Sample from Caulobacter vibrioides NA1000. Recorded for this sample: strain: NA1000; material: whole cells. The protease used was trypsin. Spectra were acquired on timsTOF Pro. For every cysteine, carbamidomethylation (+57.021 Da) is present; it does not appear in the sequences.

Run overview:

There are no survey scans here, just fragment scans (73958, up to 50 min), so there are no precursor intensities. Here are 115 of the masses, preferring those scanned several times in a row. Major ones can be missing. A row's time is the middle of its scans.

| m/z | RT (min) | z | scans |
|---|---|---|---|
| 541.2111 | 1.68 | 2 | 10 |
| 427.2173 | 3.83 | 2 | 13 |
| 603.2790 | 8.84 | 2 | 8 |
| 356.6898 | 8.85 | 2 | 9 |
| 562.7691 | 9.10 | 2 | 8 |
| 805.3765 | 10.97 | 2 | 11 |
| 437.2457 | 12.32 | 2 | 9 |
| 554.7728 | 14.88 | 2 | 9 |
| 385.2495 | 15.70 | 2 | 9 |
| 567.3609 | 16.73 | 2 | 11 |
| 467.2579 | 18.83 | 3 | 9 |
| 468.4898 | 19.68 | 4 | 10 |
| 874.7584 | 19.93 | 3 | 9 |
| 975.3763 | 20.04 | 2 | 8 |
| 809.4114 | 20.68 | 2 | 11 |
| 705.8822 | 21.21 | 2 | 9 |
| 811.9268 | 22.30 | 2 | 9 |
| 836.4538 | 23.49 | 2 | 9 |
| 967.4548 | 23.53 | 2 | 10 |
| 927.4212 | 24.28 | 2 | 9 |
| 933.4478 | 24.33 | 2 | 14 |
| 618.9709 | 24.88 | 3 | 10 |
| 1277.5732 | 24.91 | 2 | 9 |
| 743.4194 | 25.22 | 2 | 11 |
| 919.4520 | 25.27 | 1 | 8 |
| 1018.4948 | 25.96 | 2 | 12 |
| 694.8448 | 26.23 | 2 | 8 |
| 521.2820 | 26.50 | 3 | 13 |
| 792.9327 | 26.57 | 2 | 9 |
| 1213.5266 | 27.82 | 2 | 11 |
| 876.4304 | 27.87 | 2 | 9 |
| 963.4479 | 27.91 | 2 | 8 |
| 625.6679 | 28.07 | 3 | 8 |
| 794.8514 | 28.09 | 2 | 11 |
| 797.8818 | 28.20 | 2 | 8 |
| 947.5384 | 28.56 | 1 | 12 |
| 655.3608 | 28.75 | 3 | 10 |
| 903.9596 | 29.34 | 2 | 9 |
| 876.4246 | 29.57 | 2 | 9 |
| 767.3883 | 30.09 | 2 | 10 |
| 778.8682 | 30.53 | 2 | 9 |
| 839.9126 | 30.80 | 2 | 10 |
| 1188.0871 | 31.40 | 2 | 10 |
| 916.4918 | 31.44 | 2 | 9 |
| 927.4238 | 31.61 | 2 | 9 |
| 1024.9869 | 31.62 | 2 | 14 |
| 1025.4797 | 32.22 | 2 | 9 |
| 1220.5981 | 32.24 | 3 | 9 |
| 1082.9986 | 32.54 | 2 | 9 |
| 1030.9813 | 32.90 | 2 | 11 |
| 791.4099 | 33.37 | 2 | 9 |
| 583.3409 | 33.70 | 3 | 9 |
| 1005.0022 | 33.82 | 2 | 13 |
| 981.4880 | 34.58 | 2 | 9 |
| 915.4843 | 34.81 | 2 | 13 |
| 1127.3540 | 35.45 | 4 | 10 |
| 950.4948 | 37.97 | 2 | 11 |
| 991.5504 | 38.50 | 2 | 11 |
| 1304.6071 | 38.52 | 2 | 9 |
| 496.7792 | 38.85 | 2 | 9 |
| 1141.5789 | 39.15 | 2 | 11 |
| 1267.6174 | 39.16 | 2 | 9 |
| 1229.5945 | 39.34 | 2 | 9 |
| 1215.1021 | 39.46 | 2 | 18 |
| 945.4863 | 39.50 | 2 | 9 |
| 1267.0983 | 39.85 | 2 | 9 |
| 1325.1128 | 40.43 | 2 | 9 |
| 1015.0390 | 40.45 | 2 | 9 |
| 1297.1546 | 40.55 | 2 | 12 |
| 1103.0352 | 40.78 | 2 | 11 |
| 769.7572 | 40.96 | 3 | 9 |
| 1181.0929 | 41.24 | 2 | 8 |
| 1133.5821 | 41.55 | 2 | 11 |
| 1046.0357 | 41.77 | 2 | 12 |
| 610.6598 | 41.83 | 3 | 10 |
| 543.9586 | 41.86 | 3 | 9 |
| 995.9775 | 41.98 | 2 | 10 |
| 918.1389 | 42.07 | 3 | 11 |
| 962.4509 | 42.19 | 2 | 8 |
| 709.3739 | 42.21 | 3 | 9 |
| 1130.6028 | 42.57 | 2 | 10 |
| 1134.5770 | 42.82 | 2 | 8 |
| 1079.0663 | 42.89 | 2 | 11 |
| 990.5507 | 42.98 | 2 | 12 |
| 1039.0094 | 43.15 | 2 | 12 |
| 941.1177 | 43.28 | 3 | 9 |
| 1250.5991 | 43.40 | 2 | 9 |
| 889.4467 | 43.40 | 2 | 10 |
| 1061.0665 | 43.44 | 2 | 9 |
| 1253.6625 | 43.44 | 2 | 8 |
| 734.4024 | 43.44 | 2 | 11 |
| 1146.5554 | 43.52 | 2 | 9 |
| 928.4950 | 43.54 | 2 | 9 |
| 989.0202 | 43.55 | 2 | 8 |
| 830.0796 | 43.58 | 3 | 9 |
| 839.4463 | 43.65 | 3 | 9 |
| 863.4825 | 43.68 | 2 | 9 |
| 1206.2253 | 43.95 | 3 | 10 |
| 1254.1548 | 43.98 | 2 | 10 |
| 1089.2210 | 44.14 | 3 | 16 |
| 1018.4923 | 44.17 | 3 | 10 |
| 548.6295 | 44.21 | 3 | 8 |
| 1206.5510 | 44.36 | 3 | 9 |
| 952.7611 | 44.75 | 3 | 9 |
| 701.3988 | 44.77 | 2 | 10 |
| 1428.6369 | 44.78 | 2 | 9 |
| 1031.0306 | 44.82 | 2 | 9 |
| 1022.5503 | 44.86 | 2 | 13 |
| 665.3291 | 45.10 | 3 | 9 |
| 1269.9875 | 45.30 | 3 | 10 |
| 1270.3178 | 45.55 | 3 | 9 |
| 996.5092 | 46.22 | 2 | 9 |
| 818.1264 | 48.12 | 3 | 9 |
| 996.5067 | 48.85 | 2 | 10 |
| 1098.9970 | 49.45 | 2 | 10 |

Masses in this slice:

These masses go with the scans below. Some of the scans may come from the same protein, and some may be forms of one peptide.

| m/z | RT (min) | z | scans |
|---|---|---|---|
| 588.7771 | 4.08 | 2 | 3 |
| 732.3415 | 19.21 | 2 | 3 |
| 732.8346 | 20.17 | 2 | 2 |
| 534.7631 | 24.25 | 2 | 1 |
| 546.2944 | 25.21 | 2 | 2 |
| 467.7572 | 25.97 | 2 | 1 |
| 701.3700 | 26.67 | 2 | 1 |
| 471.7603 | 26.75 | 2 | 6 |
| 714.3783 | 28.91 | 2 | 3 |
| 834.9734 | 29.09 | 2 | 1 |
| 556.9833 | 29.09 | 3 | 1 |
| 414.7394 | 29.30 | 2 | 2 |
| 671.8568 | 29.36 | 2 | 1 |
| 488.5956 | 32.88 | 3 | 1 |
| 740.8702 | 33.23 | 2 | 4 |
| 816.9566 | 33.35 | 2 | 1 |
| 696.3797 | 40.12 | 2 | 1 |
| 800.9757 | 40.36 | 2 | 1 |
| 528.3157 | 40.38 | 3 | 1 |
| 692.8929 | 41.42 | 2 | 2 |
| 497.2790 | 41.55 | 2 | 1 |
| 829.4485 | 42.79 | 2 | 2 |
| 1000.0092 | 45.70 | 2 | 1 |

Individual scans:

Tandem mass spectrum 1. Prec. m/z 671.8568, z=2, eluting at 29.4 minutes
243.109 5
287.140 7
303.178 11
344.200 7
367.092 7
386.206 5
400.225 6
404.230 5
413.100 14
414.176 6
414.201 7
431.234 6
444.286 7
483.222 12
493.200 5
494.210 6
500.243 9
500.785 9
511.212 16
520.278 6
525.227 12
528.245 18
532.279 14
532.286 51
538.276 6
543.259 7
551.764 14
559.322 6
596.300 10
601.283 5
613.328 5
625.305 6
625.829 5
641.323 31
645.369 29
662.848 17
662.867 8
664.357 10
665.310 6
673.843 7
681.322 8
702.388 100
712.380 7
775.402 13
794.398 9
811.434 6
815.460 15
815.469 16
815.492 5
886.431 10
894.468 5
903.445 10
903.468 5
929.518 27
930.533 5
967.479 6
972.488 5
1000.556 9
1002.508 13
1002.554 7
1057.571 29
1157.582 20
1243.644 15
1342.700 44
Interpreted peaks:
- 303.178: y3
- 431.234: y4
- 532.286: y5
- 645.369: y6
- 702.388: y7
- 815.469: y8
- 929.518: y9
- 1000.556: y10
- 500.785: y10++
- 1057.571: y11
- 1243.644: y13
- 414.201: b5
- 528.245: b6
- 641.323: b7
- 811.434: b9
- 520.278: y11-H2O++
- 613.328: y13-H2O++
- 511.212: b6-NH3
- 681.322: b8-NH3
- 794.398: b9-NH3
- 894.468: b10-H2O
- 386.206: a5
- 662.848: p-H2O++
- 243.109: int GAN
Best hit: VGEGANLGLTQAGR
Match probability: 99%
Source protein: NAD-specific glutamate dehydrogenase GdhZ (gdhZ, A0A0H3C571)

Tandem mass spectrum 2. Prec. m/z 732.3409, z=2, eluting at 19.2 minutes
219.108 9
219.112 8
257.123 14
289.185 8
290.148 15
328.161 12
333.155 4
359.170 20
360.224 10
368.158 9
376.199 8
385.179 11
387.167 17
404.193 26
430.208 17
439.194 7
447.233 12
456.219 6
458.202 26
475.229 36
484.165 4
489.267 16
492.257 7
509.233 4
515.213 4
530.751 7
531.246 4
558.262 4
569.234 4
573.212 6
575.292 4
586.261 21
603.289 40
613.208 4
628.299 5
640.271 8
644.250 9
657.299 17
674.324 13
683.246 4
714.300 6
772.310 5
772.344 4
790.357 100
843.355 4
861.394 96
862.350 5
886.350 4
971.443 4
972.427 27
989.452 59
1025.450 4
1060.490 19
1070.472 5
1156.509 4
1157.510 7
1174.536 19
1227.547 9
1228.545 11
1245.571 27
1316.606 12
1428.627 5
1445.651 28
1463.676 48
Interpreted peaks:
- 289.185: y3
- 360.224: y4
- 489.267: y5
- 790.357: y8
- 861.394: y9
- 989.452: y10
- 1060.490: y11
- 530.751: y11++
- 1174.536: y12
- 1245.571: y13
- 1316.606: y14
- 219.112: b2
- 290.148: b3
- 404.193: b4
- 475.229: b5
- 603.289: b6
- 674.324: b7
- 772.344: y8-H2O
- 971.443: y10-H2O
- 972.427: y10-NH3
- 1157.510: y12-NH3
- 1227.547: y13-H2O
- 387.167: b4-NH3
- 458.202: b5-NH3
- 586.261: b6-NH3
- 657.299: b7-NH3
- 843.355: b9-NH3
- 376.199: a4
- 447.233: a5
- 575.292: a6
- 1463.676: p
- 257.123: int AAN
- 328.161: int AANA
- 1228.545: y13-H2O M+1
Best hit: FAANAQAGEDEAAAK
Match probability: 99%
Source protein: NAD-specific glutamate dehydrogenase GdhZ (gdhZ, A0A0H3C571)

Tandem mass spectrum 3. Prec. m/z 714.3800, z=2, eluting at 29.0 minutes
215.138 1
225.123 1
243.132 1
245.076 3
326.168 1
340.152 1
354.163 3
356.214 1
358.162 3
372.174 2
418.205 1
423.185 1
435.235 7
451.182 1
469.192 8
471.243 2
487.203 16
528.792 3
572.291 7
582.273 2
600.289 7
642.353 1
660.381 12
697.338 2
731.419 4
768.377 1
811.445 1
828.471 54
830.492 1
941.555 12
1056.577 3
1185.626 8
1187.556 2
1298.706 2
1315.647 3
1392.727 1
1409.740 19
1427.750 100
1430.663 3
Interpreted peaks:
- 435.235: y3
- 660.381: y5
- 731.419: y6
- 828.471: y7
- 941.555: y8
- 1056.577: y9
- 528.792: y9++
- 1185.626: y10
- 1298.706: y11
- 243.132: b2
- 372.174: b3
- 487.203: b4
- 600.289: b5
- 697.338: b6
- 768.377: b7
- 418.205: y3-NH3
- 811.445: y7-NH3
- 225.123: b2-H2O
- 354.163: b3-H2O
- 469.192: b4-H2O
- 582.273: b5-H2O
- 215.138: a2
- 572.291: a5
- 1427.750: p
- 245.076: int ED
- 326.168: int DLP
- 340.152: int LED-H2O
- 358.162: int LED
- 471.243: int LEDL
Best hit: ELEDLPAPKPYR
Match probability: 99%
Source protein: NAD-specific glutamate dehydrogenase GdhZ (gdhZ, A0A0H3C571)

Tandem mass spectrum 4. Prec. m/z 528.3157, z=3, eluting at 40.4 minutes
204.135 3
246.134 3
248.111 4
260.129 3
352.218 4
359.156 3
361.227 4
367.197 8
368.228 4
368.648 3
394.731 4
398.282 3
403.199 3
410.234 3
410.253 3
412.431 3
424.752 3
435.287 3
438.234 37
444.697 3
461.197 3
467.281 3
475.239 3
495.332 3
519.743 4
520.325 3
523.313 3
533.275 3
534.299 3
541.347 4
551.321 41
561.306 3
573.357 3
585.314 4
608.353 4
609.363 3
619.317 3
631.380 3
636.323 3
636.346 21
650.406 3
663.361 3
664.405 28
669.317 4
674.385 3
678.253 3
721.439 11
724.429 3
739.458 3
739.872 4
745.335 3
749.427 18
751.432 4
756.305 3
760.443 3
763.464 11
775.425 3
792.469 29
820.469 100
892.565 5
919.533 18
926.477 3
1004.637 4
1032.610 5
Interpreted peaks:
- 204.135: y2
- 367.197: y3
- 438.234: y4
- 551.321: y5
- 664.405: y6
- 763.464: y7
- 410.253: b4
- 636.346: b6
- 749.427: b7
- 820.469: b8
- 919.533: b9
- 1032.610: b10
- 573.357: b11++
- 534.299: y5-NH3
- 619.317: b6-NH3
- 608.353: a6
- 721.439: a7
- 792.469: a8
Best hit: GLT(-h2o)RPELAVLLAYGK
Match probability: 75%
Competing matches: GLTRPE(-h2o)LAVLLAYGK (prob. 10%); anything else (prob. 15%)
Too few site-determining ions to place the modification firmly.
Source protein: NAD-specific glutamate dehydrogenase GdhZ (gdhZ, A0A0H3C571)

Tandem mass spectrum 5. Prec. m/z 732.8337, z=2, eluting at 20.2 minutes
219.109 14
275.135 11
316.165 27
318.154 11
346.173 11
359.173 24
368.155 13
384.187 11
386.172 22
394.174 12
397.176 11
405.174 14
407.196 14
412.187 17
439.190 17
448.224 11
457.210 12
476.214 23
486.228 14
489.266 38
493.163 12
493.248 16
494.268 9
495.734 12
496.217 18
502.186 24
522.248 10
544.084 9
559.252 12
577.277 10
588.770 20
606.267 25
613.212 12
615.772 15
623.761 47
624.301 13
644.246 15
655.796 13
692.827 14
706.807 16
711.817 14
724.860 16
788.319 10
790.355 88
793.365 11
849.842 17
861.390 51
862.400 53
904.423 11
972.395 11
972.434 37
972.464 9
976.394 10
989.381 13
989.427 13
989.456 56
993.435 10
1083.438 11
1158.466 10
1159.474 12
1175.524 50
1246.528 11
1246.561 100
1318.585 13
Against scan 2, this peptide measures about 0.99 Da heavier. The peaks in common include that scan's b2, y5, y8 and y10. Moved by the same mass: that scan's b4 to 405.174, b5 to 476.214, y12 to 1175.524, y13 to 1246.561.
Interpreted peaks:
- 489.266: y5
- 790.355: y8
- 989.456: y10
- 1175.524: y12
- 1246.561: y13
- 219.109: b2
- 405.174: b4
- 476.214: b5
- 861.390: b9
- 976.394: b10
- 972.434: y10-NH3
- 486.228: y10-H2O++
- 1158.466: b12-H2O
- 1159.474: b12-NH3
- 862.400: b9 M+1
Best hit: FAAN(deam)AQAGEDEAAAK
Match probability: 99%
Source protein: NAD-specific glutamate dehydrogenase GdhZ (gdhZ, A0A0H3C571)

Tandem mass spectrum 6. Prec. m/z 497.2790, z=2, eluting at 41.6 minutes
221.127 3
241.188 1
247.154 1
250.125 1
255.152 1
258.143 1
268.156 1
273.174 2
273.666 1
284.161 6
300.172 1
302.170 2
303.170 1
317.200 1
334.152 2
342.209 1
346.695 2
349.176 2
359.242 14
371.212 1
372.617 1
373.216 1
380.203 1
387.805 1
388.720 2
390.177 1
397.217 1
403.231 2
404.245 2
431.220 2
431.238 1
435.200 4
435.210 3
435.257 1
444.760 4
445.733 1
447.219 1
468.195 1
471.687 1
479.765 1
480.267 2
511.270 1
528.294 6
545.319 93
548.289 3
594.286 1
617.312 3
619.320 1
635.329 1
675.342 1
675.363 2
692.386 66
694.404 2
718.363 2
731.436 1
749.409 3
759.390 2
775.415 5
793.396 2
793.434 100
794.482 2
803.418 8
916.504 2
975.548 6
Interpreted peaks:
- 359.242: y3
- 545.319: y4
- 692.386: y5
- 346.695: y5++
- 793.434: y6
- 397.217: y6++
- 302.170: b3
- 342.209: y3-NH3
- 528.294: y4-NH3
- 675.363: y5-NH3
- 775.415: y6-H2O
- 444.760: y7-H2O++
- 284.161: b3-H2O
- 617.312: b5-H2O
- 300.172: int WL
- 334.152: int FW
- 435.200: int TFW
- 548.289: int LTFW
Best hit: SLTFWLAR
Match probability: 99%
Source protein: NAD-specific glutamate dehydrogenase GdhZ (gdhZ, A0A0H3C571)

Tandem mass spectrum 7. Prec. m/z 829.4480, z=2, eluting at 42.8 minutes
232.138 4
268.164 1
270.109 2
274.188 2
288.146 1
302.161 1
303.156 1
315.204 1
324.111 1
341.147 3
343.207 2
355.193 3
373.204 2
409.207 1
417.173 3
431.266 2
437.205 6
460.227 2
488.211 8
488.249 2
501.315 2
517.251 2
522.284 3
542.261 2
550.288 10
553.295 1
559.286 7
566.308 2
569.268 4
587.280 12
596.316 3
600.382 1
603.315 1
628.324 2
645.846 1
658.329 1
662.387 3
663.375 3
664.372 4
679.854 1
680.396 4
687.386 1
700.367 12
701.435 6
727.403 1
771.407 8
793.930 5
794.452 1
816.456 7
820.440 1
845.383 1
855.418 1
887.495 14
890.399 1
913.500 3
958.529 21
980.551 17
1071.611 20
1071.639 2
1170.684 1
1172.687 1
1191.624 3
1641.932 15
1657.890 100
Interpreted peaks:
- 232.138: y2
- 501.315: y5
- 600.382: y6
- 701.435: y7
- 816.456: y8
- 887.495: y9
- 958.529: y10
- 1071.611: y11
- 1170.684: y12
- 793.930: y16++
- 341.147: b4
- 488.211: b5
- 587.280: b6
- 700.367: b7
- 771.407: b8
- 569.268: b6-H2O
- 559.286: a6
- 820.440: p-H2O++
- 1657.890: p
- 270.109: int PGD
- 417.173: int PGDF
- 431.266: int FVLA
Best hit: APGDFVLAADTVVAVGR
Match probability: 99%
Source protein: dTTP/UTP pyrophosphatase (CCNA_02427, A0A0H3CAF3)

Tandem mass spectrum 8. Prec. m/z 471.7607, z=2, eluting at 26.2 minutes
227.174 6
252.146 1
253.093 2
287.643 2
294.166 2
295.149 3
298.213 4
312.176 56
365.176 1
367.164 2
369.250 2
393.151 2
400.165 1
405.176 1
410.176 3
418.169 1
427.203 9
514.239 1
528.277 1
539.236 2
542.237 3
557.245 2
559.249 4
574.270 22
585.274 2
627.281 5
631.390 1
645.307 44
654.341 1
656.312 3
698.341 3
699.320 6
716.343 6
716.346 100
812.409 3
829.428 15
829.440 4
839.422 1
Interpreted peaks:
- 312.176: y2
- 427.203: y3
- 574.270: y4
- 287.643: y4++
- 645.307: y5
- 716.346: y6
- 829.428: y7
- 227.174: b2
- 298.213: b3
- 369.250: b4
- 294.166: y2-H2O
- 295.149: y2-NH3
- 410.176: y3-NH3
- 557.245: y4-NH3
- 698.341: y6-H2O
- 699.320: y6-NH3
- 812.409: y7-NH3
- 253.093: int DH
- 405.176: int AAFD
Best hit: LLAAFDHR
Match probability: 99%
Source protein: NAD-specific glutamate dehydrogenase GdhZ (gdhZ, A0A0H3C571)

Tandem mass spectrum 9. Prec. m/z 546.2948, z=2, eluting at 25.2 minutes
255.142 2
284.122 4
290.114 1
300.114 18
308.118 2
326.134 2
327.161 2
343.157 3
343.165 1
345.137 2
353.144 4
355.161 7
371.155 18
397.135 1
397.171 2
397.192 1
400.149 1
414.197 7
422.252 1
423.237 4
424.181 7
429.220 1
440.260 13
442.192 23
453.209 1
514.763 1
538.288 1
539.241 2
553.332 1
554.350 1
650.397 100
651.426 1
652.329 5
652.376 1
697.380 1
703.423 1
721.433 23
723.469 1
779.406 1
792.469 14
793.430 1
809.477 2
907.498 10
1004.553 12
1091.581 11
Interpreted peaks:
- 440.260: y4
- 650.397: y6
- 721.433: y7
- 792.469: y8
- 907.498: y9
- 1004.553: y10
- 371.155: b4
- 442.192: b5
- 539.241: b6
- 652.329: b7
- 255.142: y2-NH3
- 422.252: y4-H2O
- 423.237: y4-NH3
- 353.144: b4-H2O
- 424.181: b5-H2O
- 414.197: a5
- 1091.581: p
- 284.122: int PDA
- 355.161: int PDAA
Best hit: SPDAAPLPAPR
Match probability: 99%
Source protein: Aspartate-semialdehyde dehydrogenase (asd, A0A0H3CDS9)

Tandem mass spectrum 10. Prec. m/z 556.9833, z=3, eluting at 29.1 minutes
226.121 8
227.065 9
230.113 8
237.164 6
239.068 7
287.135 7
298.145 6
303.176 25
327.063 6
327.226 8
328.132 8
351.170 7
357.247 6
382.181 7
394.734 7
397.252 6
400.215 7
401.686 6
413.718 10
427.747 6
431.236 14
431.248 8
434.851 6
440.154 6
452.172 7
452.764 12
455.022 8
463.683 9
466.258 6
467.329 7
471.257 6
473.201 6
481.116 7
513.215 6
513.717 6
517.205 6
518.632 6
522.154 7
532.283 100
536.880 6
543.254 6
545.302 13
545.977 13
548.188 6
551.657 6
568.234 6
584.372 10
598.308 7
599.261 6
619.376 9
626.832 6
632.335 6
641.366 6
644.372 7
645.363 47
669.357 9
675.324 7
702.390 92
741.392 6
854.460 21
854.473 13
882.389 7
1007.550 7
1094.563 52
Relative to scan 1, this peptide measures about 326.23 Da heavier. The peaks in common include that scan's y3, y4, y5, y6 and y7. Moved by the same mass: scan 1's b6 to 854.473 (b9 here).
Interpreted peaks:
- 303.176: y3
- 431.236: y4
- 532.283: y5
- 645.363: y6
- 702.390: y7
- 854.473: b9
- 1007.550: b11-NH3
Best hit: VKVVGEGANLGLTQAGR
Match probability: 90%
Source protein: NAD-specific glutamate dehydrogenase GdhZ (gdhZ, A0A0H3C571)

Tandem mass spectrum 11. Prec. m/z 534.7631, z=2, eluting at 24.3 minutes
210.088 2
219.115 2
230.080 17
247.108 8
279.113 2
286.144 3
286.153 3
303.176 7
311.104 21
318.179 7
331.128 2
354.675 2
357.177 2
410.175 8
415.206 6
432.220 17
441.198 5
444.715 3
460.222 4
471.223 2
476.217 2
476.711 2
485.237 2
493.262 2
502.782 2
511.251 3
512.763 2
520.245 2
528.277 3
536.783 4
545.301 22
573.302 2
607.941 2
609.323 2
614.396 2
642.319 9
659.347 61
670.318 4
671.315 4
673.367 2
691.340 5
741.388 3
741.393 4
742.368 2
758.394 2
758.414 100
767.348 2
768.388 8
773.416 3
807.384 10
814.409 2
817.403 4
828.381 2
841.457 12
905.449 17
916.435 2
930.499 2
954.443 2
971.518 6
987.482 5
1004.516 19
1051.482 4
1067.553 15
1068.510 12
Interpreted peaks:
- 303.176: y2
- 432.220: y3
- 545.301: y4
- 659.347: y5
- 758.414: y6
- 905.449: y7
- 311.104: b2
- 410.175: b3
- 286.153: y2-NH3
- 528.277: y4-NH3
- 642.319: y5-NH3
- 741.388: y6-NH3
- 841.457: y7-CH4SO
- 444.715: y7-NH3++
- 247.108: b2-CH4SO
- 573.302: b5-CH4SO
- 1068.510: p
- 357.177: int NLE
- 485.237: int NLEQ
Best hit: YM(ox)VNLEQR
Match probability: 99%
Source protein: NAD-specific glutamate dehydrogenase GdhZ (gdhZ, A0A0H3C571)

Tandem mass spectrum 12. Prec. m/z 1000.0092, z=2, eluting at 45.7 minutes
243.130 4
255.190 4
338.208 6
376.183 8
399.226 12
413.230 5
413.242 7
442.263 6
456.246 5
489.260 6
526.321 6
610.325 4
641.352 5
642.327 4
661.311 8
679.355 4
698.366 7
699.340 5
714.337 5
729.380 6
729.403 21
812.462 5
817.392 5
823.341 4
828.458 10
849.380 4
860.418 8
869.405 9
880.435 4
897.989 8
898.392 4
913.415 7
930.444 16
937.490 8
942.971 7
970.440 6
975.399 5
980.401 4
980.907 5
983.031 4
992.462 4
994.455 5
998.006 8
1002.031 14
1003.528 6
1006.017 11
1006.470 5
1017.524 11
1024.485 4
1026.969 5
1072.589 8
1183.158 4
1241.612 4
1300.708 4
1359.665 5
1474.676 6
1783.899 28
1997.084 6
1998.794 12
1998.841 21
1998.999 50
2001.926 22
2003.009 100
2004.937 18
Interpreted peaks:
- 376.183: y3
- 489.260: y4
- 243.130: b2
- 413.242: b4
- 526.321: b5
- 641.352: b6
- 698.366: b7
- 642.327: y6-H2O
- 338.208: b3-H2O
- 1998.999: p
Best hit: EILGIDGLWDQVNGLDNK
Match probability: 90%
Source protein: NAD-specific glutamate dehydrogenase GdhZ (gdhZ, A0A0H3C571)

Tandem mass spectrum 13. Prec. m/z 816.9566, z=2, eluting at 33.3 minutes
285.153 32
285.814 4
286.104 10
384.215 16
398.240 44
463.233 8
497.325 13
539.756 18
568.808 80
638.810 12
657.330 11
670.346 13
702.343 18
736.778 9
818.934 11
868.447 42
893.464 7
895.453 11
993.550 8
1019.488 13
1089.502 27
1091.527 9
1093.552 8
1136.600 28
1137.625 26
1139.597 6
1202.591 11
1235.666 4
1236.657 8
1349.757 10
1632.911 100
Interpreted peaks:
- 1136.600: y11
- 568.808: y11++
- 1235.666: y12
- 285.153: b3
- 398.240: b4
Best hit: NAVIVPVGSKGGFYPK
Match probability: 60%
Competing matches: anything else (prob. 40%)
Source protein: NAD-specific glutamate dehydrogenase GdhZ (gdhZ, A0A0H3C571), if the peptide is right

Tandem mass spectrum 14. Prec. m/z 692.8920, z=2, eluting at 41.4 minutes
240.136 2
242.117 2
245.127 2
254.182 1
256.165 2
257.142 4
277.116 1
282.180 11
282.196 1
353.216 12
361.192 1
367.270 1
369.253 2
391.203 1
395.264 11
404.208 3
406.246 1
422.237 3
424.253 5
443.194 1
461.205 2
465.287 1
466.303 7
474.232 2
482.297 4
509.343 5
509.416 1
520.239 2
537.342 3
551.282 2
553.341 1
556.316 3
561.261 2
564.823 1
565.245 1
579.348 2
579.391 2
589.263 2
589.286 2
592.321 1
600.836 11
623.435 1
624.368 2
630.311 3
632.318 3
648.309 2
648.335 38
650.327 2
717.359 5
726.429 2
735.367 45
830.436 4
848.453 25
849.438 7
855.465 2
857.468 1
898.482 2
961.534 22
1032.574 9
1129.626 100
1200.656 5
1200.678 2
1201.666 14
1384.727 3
Interpreted peaks:
- 404.208: y3
- 551.282: y4
- 648.335: y5
- 735.367: y6
- 848.453: y7
- 961.534: y8
- 1032.574: y9
- 1129.626: y10
- 1200.656: y11
- 600.836: y11++
- 256.165: b3
- 353.216: b4
- 424.253: b5
- 537.342: b6
- 717.359: y6-H2O
- 830.436: y7-H2O
- 556.316: y10-H2O++
- 592.321: y11-NH3++
- 406.246: b5-H2O
- 509.343: a6
- 240.136: int APA
- 245.127: int PF
- 277.116: int FE
- 282.180: int LAP
- 395.264: int PAIL
- 461.205: int SPFE
- 482.297: int PAILS
- 579.348: int PAILSP
Best hit: ALAPAILSPFEQK
Match probability: 99%
Source protein: NAD-specific glutamate dehydrogenase GdhZ (gdhZ, A0A0H3C571)

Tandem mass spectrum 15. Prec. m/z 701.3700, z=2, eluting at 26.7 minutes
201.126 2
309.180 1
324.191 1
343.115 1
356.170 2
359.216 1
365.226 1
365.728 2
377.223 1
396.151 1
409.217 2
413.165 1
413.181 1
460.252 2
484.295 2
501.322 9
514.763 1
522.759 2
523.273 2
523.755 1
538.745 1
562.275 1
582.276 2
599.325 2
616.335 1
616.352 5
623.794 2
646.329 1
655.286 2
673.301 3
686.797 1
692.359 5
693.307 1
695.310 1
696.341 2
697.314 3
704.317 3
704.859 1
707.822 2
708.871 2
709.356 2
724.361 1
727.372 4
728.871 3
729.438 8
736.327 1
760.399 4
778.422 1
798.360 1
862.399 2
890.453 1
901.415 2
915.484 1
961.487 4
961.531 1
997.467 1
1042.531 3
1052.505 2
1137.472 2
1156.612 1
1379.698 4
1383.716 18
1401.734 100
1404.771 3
Interpreted peaks: no ion series assigned
Best hit: unknown

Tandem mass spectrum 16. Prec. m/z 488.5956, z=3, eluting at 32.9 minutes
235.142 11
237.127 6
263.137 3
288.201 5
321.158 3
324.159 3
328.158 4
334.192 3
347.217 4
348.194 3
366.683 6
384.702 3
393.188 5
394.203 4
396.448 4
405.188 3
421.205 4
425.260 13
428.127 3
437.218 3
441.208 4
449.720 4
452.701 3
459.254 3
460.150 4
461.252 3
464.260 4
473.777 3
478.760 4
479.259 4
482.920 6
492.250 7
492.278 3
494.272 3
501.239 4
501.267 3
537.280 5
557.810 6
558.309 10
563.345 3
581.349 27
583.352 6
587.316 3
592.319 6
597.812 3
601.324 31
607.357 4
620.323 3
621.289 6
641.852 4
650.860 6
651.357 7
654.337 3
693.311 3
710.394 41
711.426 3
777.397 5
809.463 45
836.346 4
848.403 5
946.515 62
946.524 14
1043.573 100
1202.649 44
Interpreted peaks:
- 288.201: y2
- 425.260: y3
- 581.349: y5
- 710.394: y6
- 809.463: y7
- 946.524: y8
- 1043.573: y9
- 557.810: y10++
- 601.324: y11++
- 650.860: y12++
- 263.137: b2
- 421.205: b4
- 328.158: b6++
- 592.319: y11-H2O++
- 641.852: y12-H2O++
- 235.142: a2
- 482.920: p-NH3+++
- 393.188: int SAPH
- 651.357: y12++ M+1
Best hit: YVSAPHVEGVHLR
Match probability: 99%
Source protein: NAD-specific glutamate dehydrogenase GdhZ (gdhZ, A0A0H3C571)

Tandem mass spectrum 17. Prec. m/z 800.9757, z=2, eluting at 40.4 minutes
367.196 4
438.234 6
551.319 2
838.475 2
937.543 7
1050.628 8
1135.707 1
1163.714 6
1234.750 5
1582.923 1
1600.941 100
Interpreted peaks:
- 367.196: y3
- 438.234: y4
- 551.319: y5
- 838.475: b8
- 937.543: b9
- 1050.628: b10
- 1163.714: b11
- 1234.750: b12
- 1600.941: p
Best hit: GLTRPELAVLLAYGK
Match probability: 90%
Source protein: NAD-specific glutamate dehydrogenase GdhZ (gdhZ, A0A0H3C571)

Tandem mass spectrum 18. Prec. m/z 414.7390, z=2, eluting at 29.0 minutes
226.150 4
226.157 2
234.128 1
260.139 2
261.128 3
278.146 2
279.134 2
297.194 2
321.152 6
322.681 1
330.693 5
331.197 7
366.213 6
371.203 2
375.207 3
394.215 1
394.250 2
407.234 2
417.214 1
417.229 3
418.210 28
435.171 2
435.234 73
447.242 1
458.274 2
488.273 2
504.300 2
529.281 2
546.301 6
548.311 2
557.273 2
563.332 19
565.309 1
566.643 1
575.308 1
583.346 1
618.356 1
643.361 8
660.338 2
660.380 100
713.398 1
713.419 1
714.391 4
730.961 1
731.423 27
Relative to scan 3, the neutral mass is about 599.28 Da lighter. Shared peaks include that scan's y3, y5 and y6.
Interpreted peaks:
- 435.234: y3
- 563.332: y4
- 660.380: y5
- 330.693: y5++
- 731.423: y6
- 366.213: y6++
- 394.250: b4
- 321.152: y2-NH3
- 418.210: y3-NH3
- 546.301: y4-NH3
- 643.361: y5-NH3
- 714.391: y6-NH3
- 297.194: int APK
Best hit: PAPKPYR
Match probability: 98%
Source protein: NAD-specific glutamate dehydrogenase GdhZ (gdhZ, A0A0H3C571)

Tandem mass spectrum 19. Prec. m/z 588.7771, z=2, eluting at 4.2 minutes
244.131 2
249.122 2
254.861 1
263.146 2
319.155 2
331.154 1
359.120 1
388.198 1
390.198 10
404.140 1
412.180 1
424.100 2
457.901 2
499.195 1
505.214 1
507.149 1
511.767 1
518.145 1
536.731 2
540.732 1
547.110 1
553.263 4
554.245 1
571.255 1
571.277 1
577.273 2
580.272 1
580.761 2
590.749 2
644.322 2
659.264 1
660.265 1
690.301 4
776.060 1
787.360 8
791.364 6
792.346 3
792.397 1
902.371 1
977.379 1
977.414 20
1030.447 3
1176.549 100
Interpreted peaks:
- 319.155: y3
- 390.198: y4
- 690.301: y7
- 791.364: y8
- 977.414: y10
- 553.263: y11++
- 787.360: b8
- 1030.447: b11
- 244.131: y2-H2O
- 902.371: y9-H2O
- 580.272: p-NH3++
- 1176.549: p
- 359.120: int DAGD
Best hit: AKGETNADAGDK
Match probability: 99%
Source protein: NAD-specific glutamate dehydrogenase GdhZ (gdhZ, A0A0H3C571)

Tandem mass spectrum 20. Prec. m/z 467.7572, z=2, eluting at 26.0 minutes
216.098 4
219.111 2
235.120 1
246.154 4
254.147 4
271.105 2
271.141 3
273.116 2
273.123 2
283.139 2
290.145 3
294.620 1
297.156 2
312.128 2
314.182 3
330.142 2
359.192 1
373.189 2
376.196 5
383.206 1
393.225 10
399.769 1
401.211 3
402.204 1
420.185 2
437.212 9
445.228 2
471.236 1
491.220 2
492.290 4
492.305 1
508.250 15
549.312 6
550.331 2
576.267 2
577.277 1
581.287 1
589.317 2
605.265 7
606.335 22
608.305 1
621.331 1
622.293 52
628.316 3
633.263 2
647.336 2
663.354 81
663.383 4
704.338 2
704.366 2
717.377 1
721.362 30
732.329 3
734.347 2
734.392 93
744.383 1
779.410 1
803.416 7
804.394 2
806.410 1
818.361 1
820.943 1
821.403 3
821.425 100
Interpreted peaks:
- 246.154: y2
- 393.225: y3
- 492.290: y4
- 549.312: y5
- 606.335: y6
- 663.354: y7
- 734.392: y8
- 821.425: y9
- 376.196: y3-NH3
- 803.416: y9-H2O
- 804.394: y9-NH3
- 254.147: b3-H2O
- 216.098: int SAG
- 219.111: int FA
- 271.141: int GGGV
Best hit: ISAGGGVFAR
Match probability: 99%
Source protein: NAD-specific glutamate dehydrogenase GdhZ (gdhZ, A0A0H3C571)

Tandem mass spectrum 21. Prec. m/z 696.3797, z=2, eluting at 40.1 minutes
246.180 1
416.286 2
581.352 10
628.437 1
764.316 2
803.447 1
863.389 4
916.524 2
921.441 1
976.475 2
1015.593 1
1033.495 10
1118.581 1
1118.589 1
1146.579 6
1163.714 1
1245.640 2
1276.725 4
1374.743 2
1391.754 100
Interpreted peaks:
- 246.180: y2
- 416.286: y4
- 628.437: y6
- 581.352: y10++
- 1276.725: y11
- 764.316: b6
- 863.389: b7
- 976.475: b8
- 1033.495: b9
- 1146.579: b10
- 1245.640: b11
- 1118.581: a10
- 1391.754: p
Best hit: DDFRTEVLGLVK
Match probability: 99%
Source protein: NAD-specific glutamate dehydrogenase GdhZ (gdhZ, A0A0H3C571)

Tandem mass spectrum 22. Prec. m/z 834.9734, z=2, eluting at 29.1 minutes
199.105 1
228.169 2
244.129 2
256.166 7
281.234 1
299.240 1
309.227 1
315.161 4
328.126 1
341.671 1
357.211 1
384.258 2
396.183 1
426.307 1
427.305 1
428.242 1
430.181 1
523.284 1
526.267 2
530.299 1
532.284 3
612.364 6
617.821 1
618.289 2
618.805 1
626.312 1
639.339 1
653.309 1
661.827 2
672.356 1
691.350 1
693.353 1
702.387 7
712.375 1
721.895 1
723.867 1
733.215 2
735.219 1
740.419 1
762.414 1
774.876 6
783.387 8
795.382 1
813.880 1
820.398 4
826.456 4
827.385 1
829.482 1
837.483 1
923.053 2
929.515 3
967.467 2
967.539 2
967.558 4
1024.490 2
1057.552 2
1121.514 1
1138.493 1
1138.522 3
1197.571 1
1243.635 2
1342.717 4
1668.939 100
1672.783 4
Relative to scan 1, the neutral mass is about 326.23 Da heavier. The peaks in common include scan 1's y5, y7, y9 and y13. Shifted by that mass: that scan's b5 to 740.419 (b8 here), b7 to 967.558 (b10 here).
Interpreted peaks:
- 532.284: y5
- 702.387: y7
- 929.515: y9
- 1243.635: y13
- 1342.717: y14
- 228.169: b2
- 426.307: b4
- 612.364: b6
- 740.419: b8
- 967.558: b10
- 712.375: y15-H2O++
- 309.227: b3-H2O
- 299.240: a3
- 826.456: p-NH3++
- 1668.939: p
Best hit: VKVVGEGANLGLTQAGR
Match probability: 90%
Source protein: NAD-specific glutamate dehydrogenase GdhZ (gdhZ, A0A0H3C571)

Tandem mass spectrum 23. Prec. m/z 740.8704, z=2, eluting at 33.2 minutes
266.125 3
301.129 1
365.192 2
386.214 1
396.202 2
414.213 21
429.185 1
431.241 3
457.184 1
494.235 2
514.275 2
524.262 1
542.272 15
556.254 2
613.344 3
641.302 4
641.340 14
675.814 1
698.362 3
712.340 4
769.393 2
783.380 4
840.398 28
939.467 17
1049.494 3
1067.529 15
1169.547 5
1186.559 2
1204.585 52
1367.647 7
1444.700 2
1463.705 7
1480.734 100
Interpreted peaks:
- 494.235: y4
- 641.302: y5
- 712.340: y6
- 783.380: y7
- 840.398: y8
- 939.467: y9
- 1067.529: y10
- 1204.585: y11
- 1367.647: y12
- 414.213: b3
- 542.272: b4
- 641.340: b5
- 698.362: b6
- 769.393: b7
- 675.814: y12-NH3++
- 396.202: b3-H2O
- 524.262: b4-H2O
- 386.214: a3
- 514.275: a4
- 613.344: a5
- 1480.734: p
- 266.125: int HQ
- 301.129: int YH
- 365.192: int HQV
- 429.185: int YHQ
Best hit: LYHQVGAAFGFDR
Match probability: 99%
Source protein: NAD-specific glutamate dehydrogenase GdhZ (gdhZ, A0A0H3C571)

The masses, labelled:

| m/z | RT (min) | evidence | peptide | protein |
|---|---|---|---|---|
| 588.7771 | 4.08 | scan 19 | AKGETNADAGDK | gdhZ |
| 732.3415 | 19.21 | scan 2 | FAANAQAGEDEAAAK | gdhZ |
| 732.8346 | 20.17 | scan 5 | FAAN(deam)AQAGEDEAAAK | gdhZ |
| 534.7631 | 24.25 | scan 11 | YM(ox)VNLEQR | gdhZ |
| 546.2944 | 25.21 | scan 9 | SPDAAPLPAPR | asd |
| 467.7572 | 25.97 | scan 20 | ISAGGGVFAR | gdhZ |
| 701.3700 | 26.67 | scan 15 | no label | - |
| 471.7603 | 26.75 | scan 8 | LLAAFDHR | gdhZ |
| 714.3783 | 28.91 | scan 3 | ELEDLPAPKPYR | gdhZ |
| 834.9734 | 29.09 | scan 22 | VKVVGEGANLGLTQAGR | gdhZ |
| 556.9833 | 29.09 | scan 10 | VKVVGEGANLGLTQAGR | gdhZ |
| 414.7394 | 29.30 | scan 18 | PAPKPYR | gdhZ |
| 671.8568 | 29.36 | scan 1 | VGEGANLGLTQAGR | gdhZ |
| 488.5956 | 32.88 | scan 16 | YVSAPHVEGVHLR | gdhZ |
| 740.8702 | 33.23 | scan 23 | LYHQVGAAFGFDR | gdhZ |
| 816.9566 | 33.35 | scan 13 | NAVIVPVGSKGGFYPK (uncertain) | gdhZ, if the peptide is right |
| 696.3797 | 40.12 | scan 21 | DDFRTEVLGLVK | gdhZ |
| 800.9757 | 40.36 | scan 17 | GLTRPELAVLLAYGK | gdhZ |
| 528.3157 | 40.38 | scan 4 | GLT(-h2o)RPELAVLLAYGK (site uncertain) | gdhZ |
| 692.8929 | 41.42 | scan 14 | ALAPAILSPFEQK | gdhZ |
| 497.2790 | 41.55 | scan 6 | SLTFWLAR | gdhZ |
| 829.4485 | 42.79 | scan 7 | APGDFVLAADTVVAVGR | dTTP/UTP pyrophosphatase (A0A0H3CAF3) |
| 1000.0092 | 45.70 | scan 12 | EILGIDGLWDQVNGLDNK | gdhZ |

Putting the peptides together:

- Scans 1, 2, 3, 4, 5, 6, 8, 10, 11, 12, 14, 16, 17, 18, 19, 20, 21, 22 and 23: 16 peptides of NAD-specific glutamate dehydrogenase GdhZ (gdhZ, A0A0H3C571). These scans cover residues 769-780, 783-795, 811-822, 993-1000, 1036-1045, 1095-1106, 1120-1136, 1227-1234, 1259-1273, 1360-1377, 1396-1403, 1428-1440, 1491-1503 and 1543-1557 of its 1607 residues. Scan 13 may belong here too.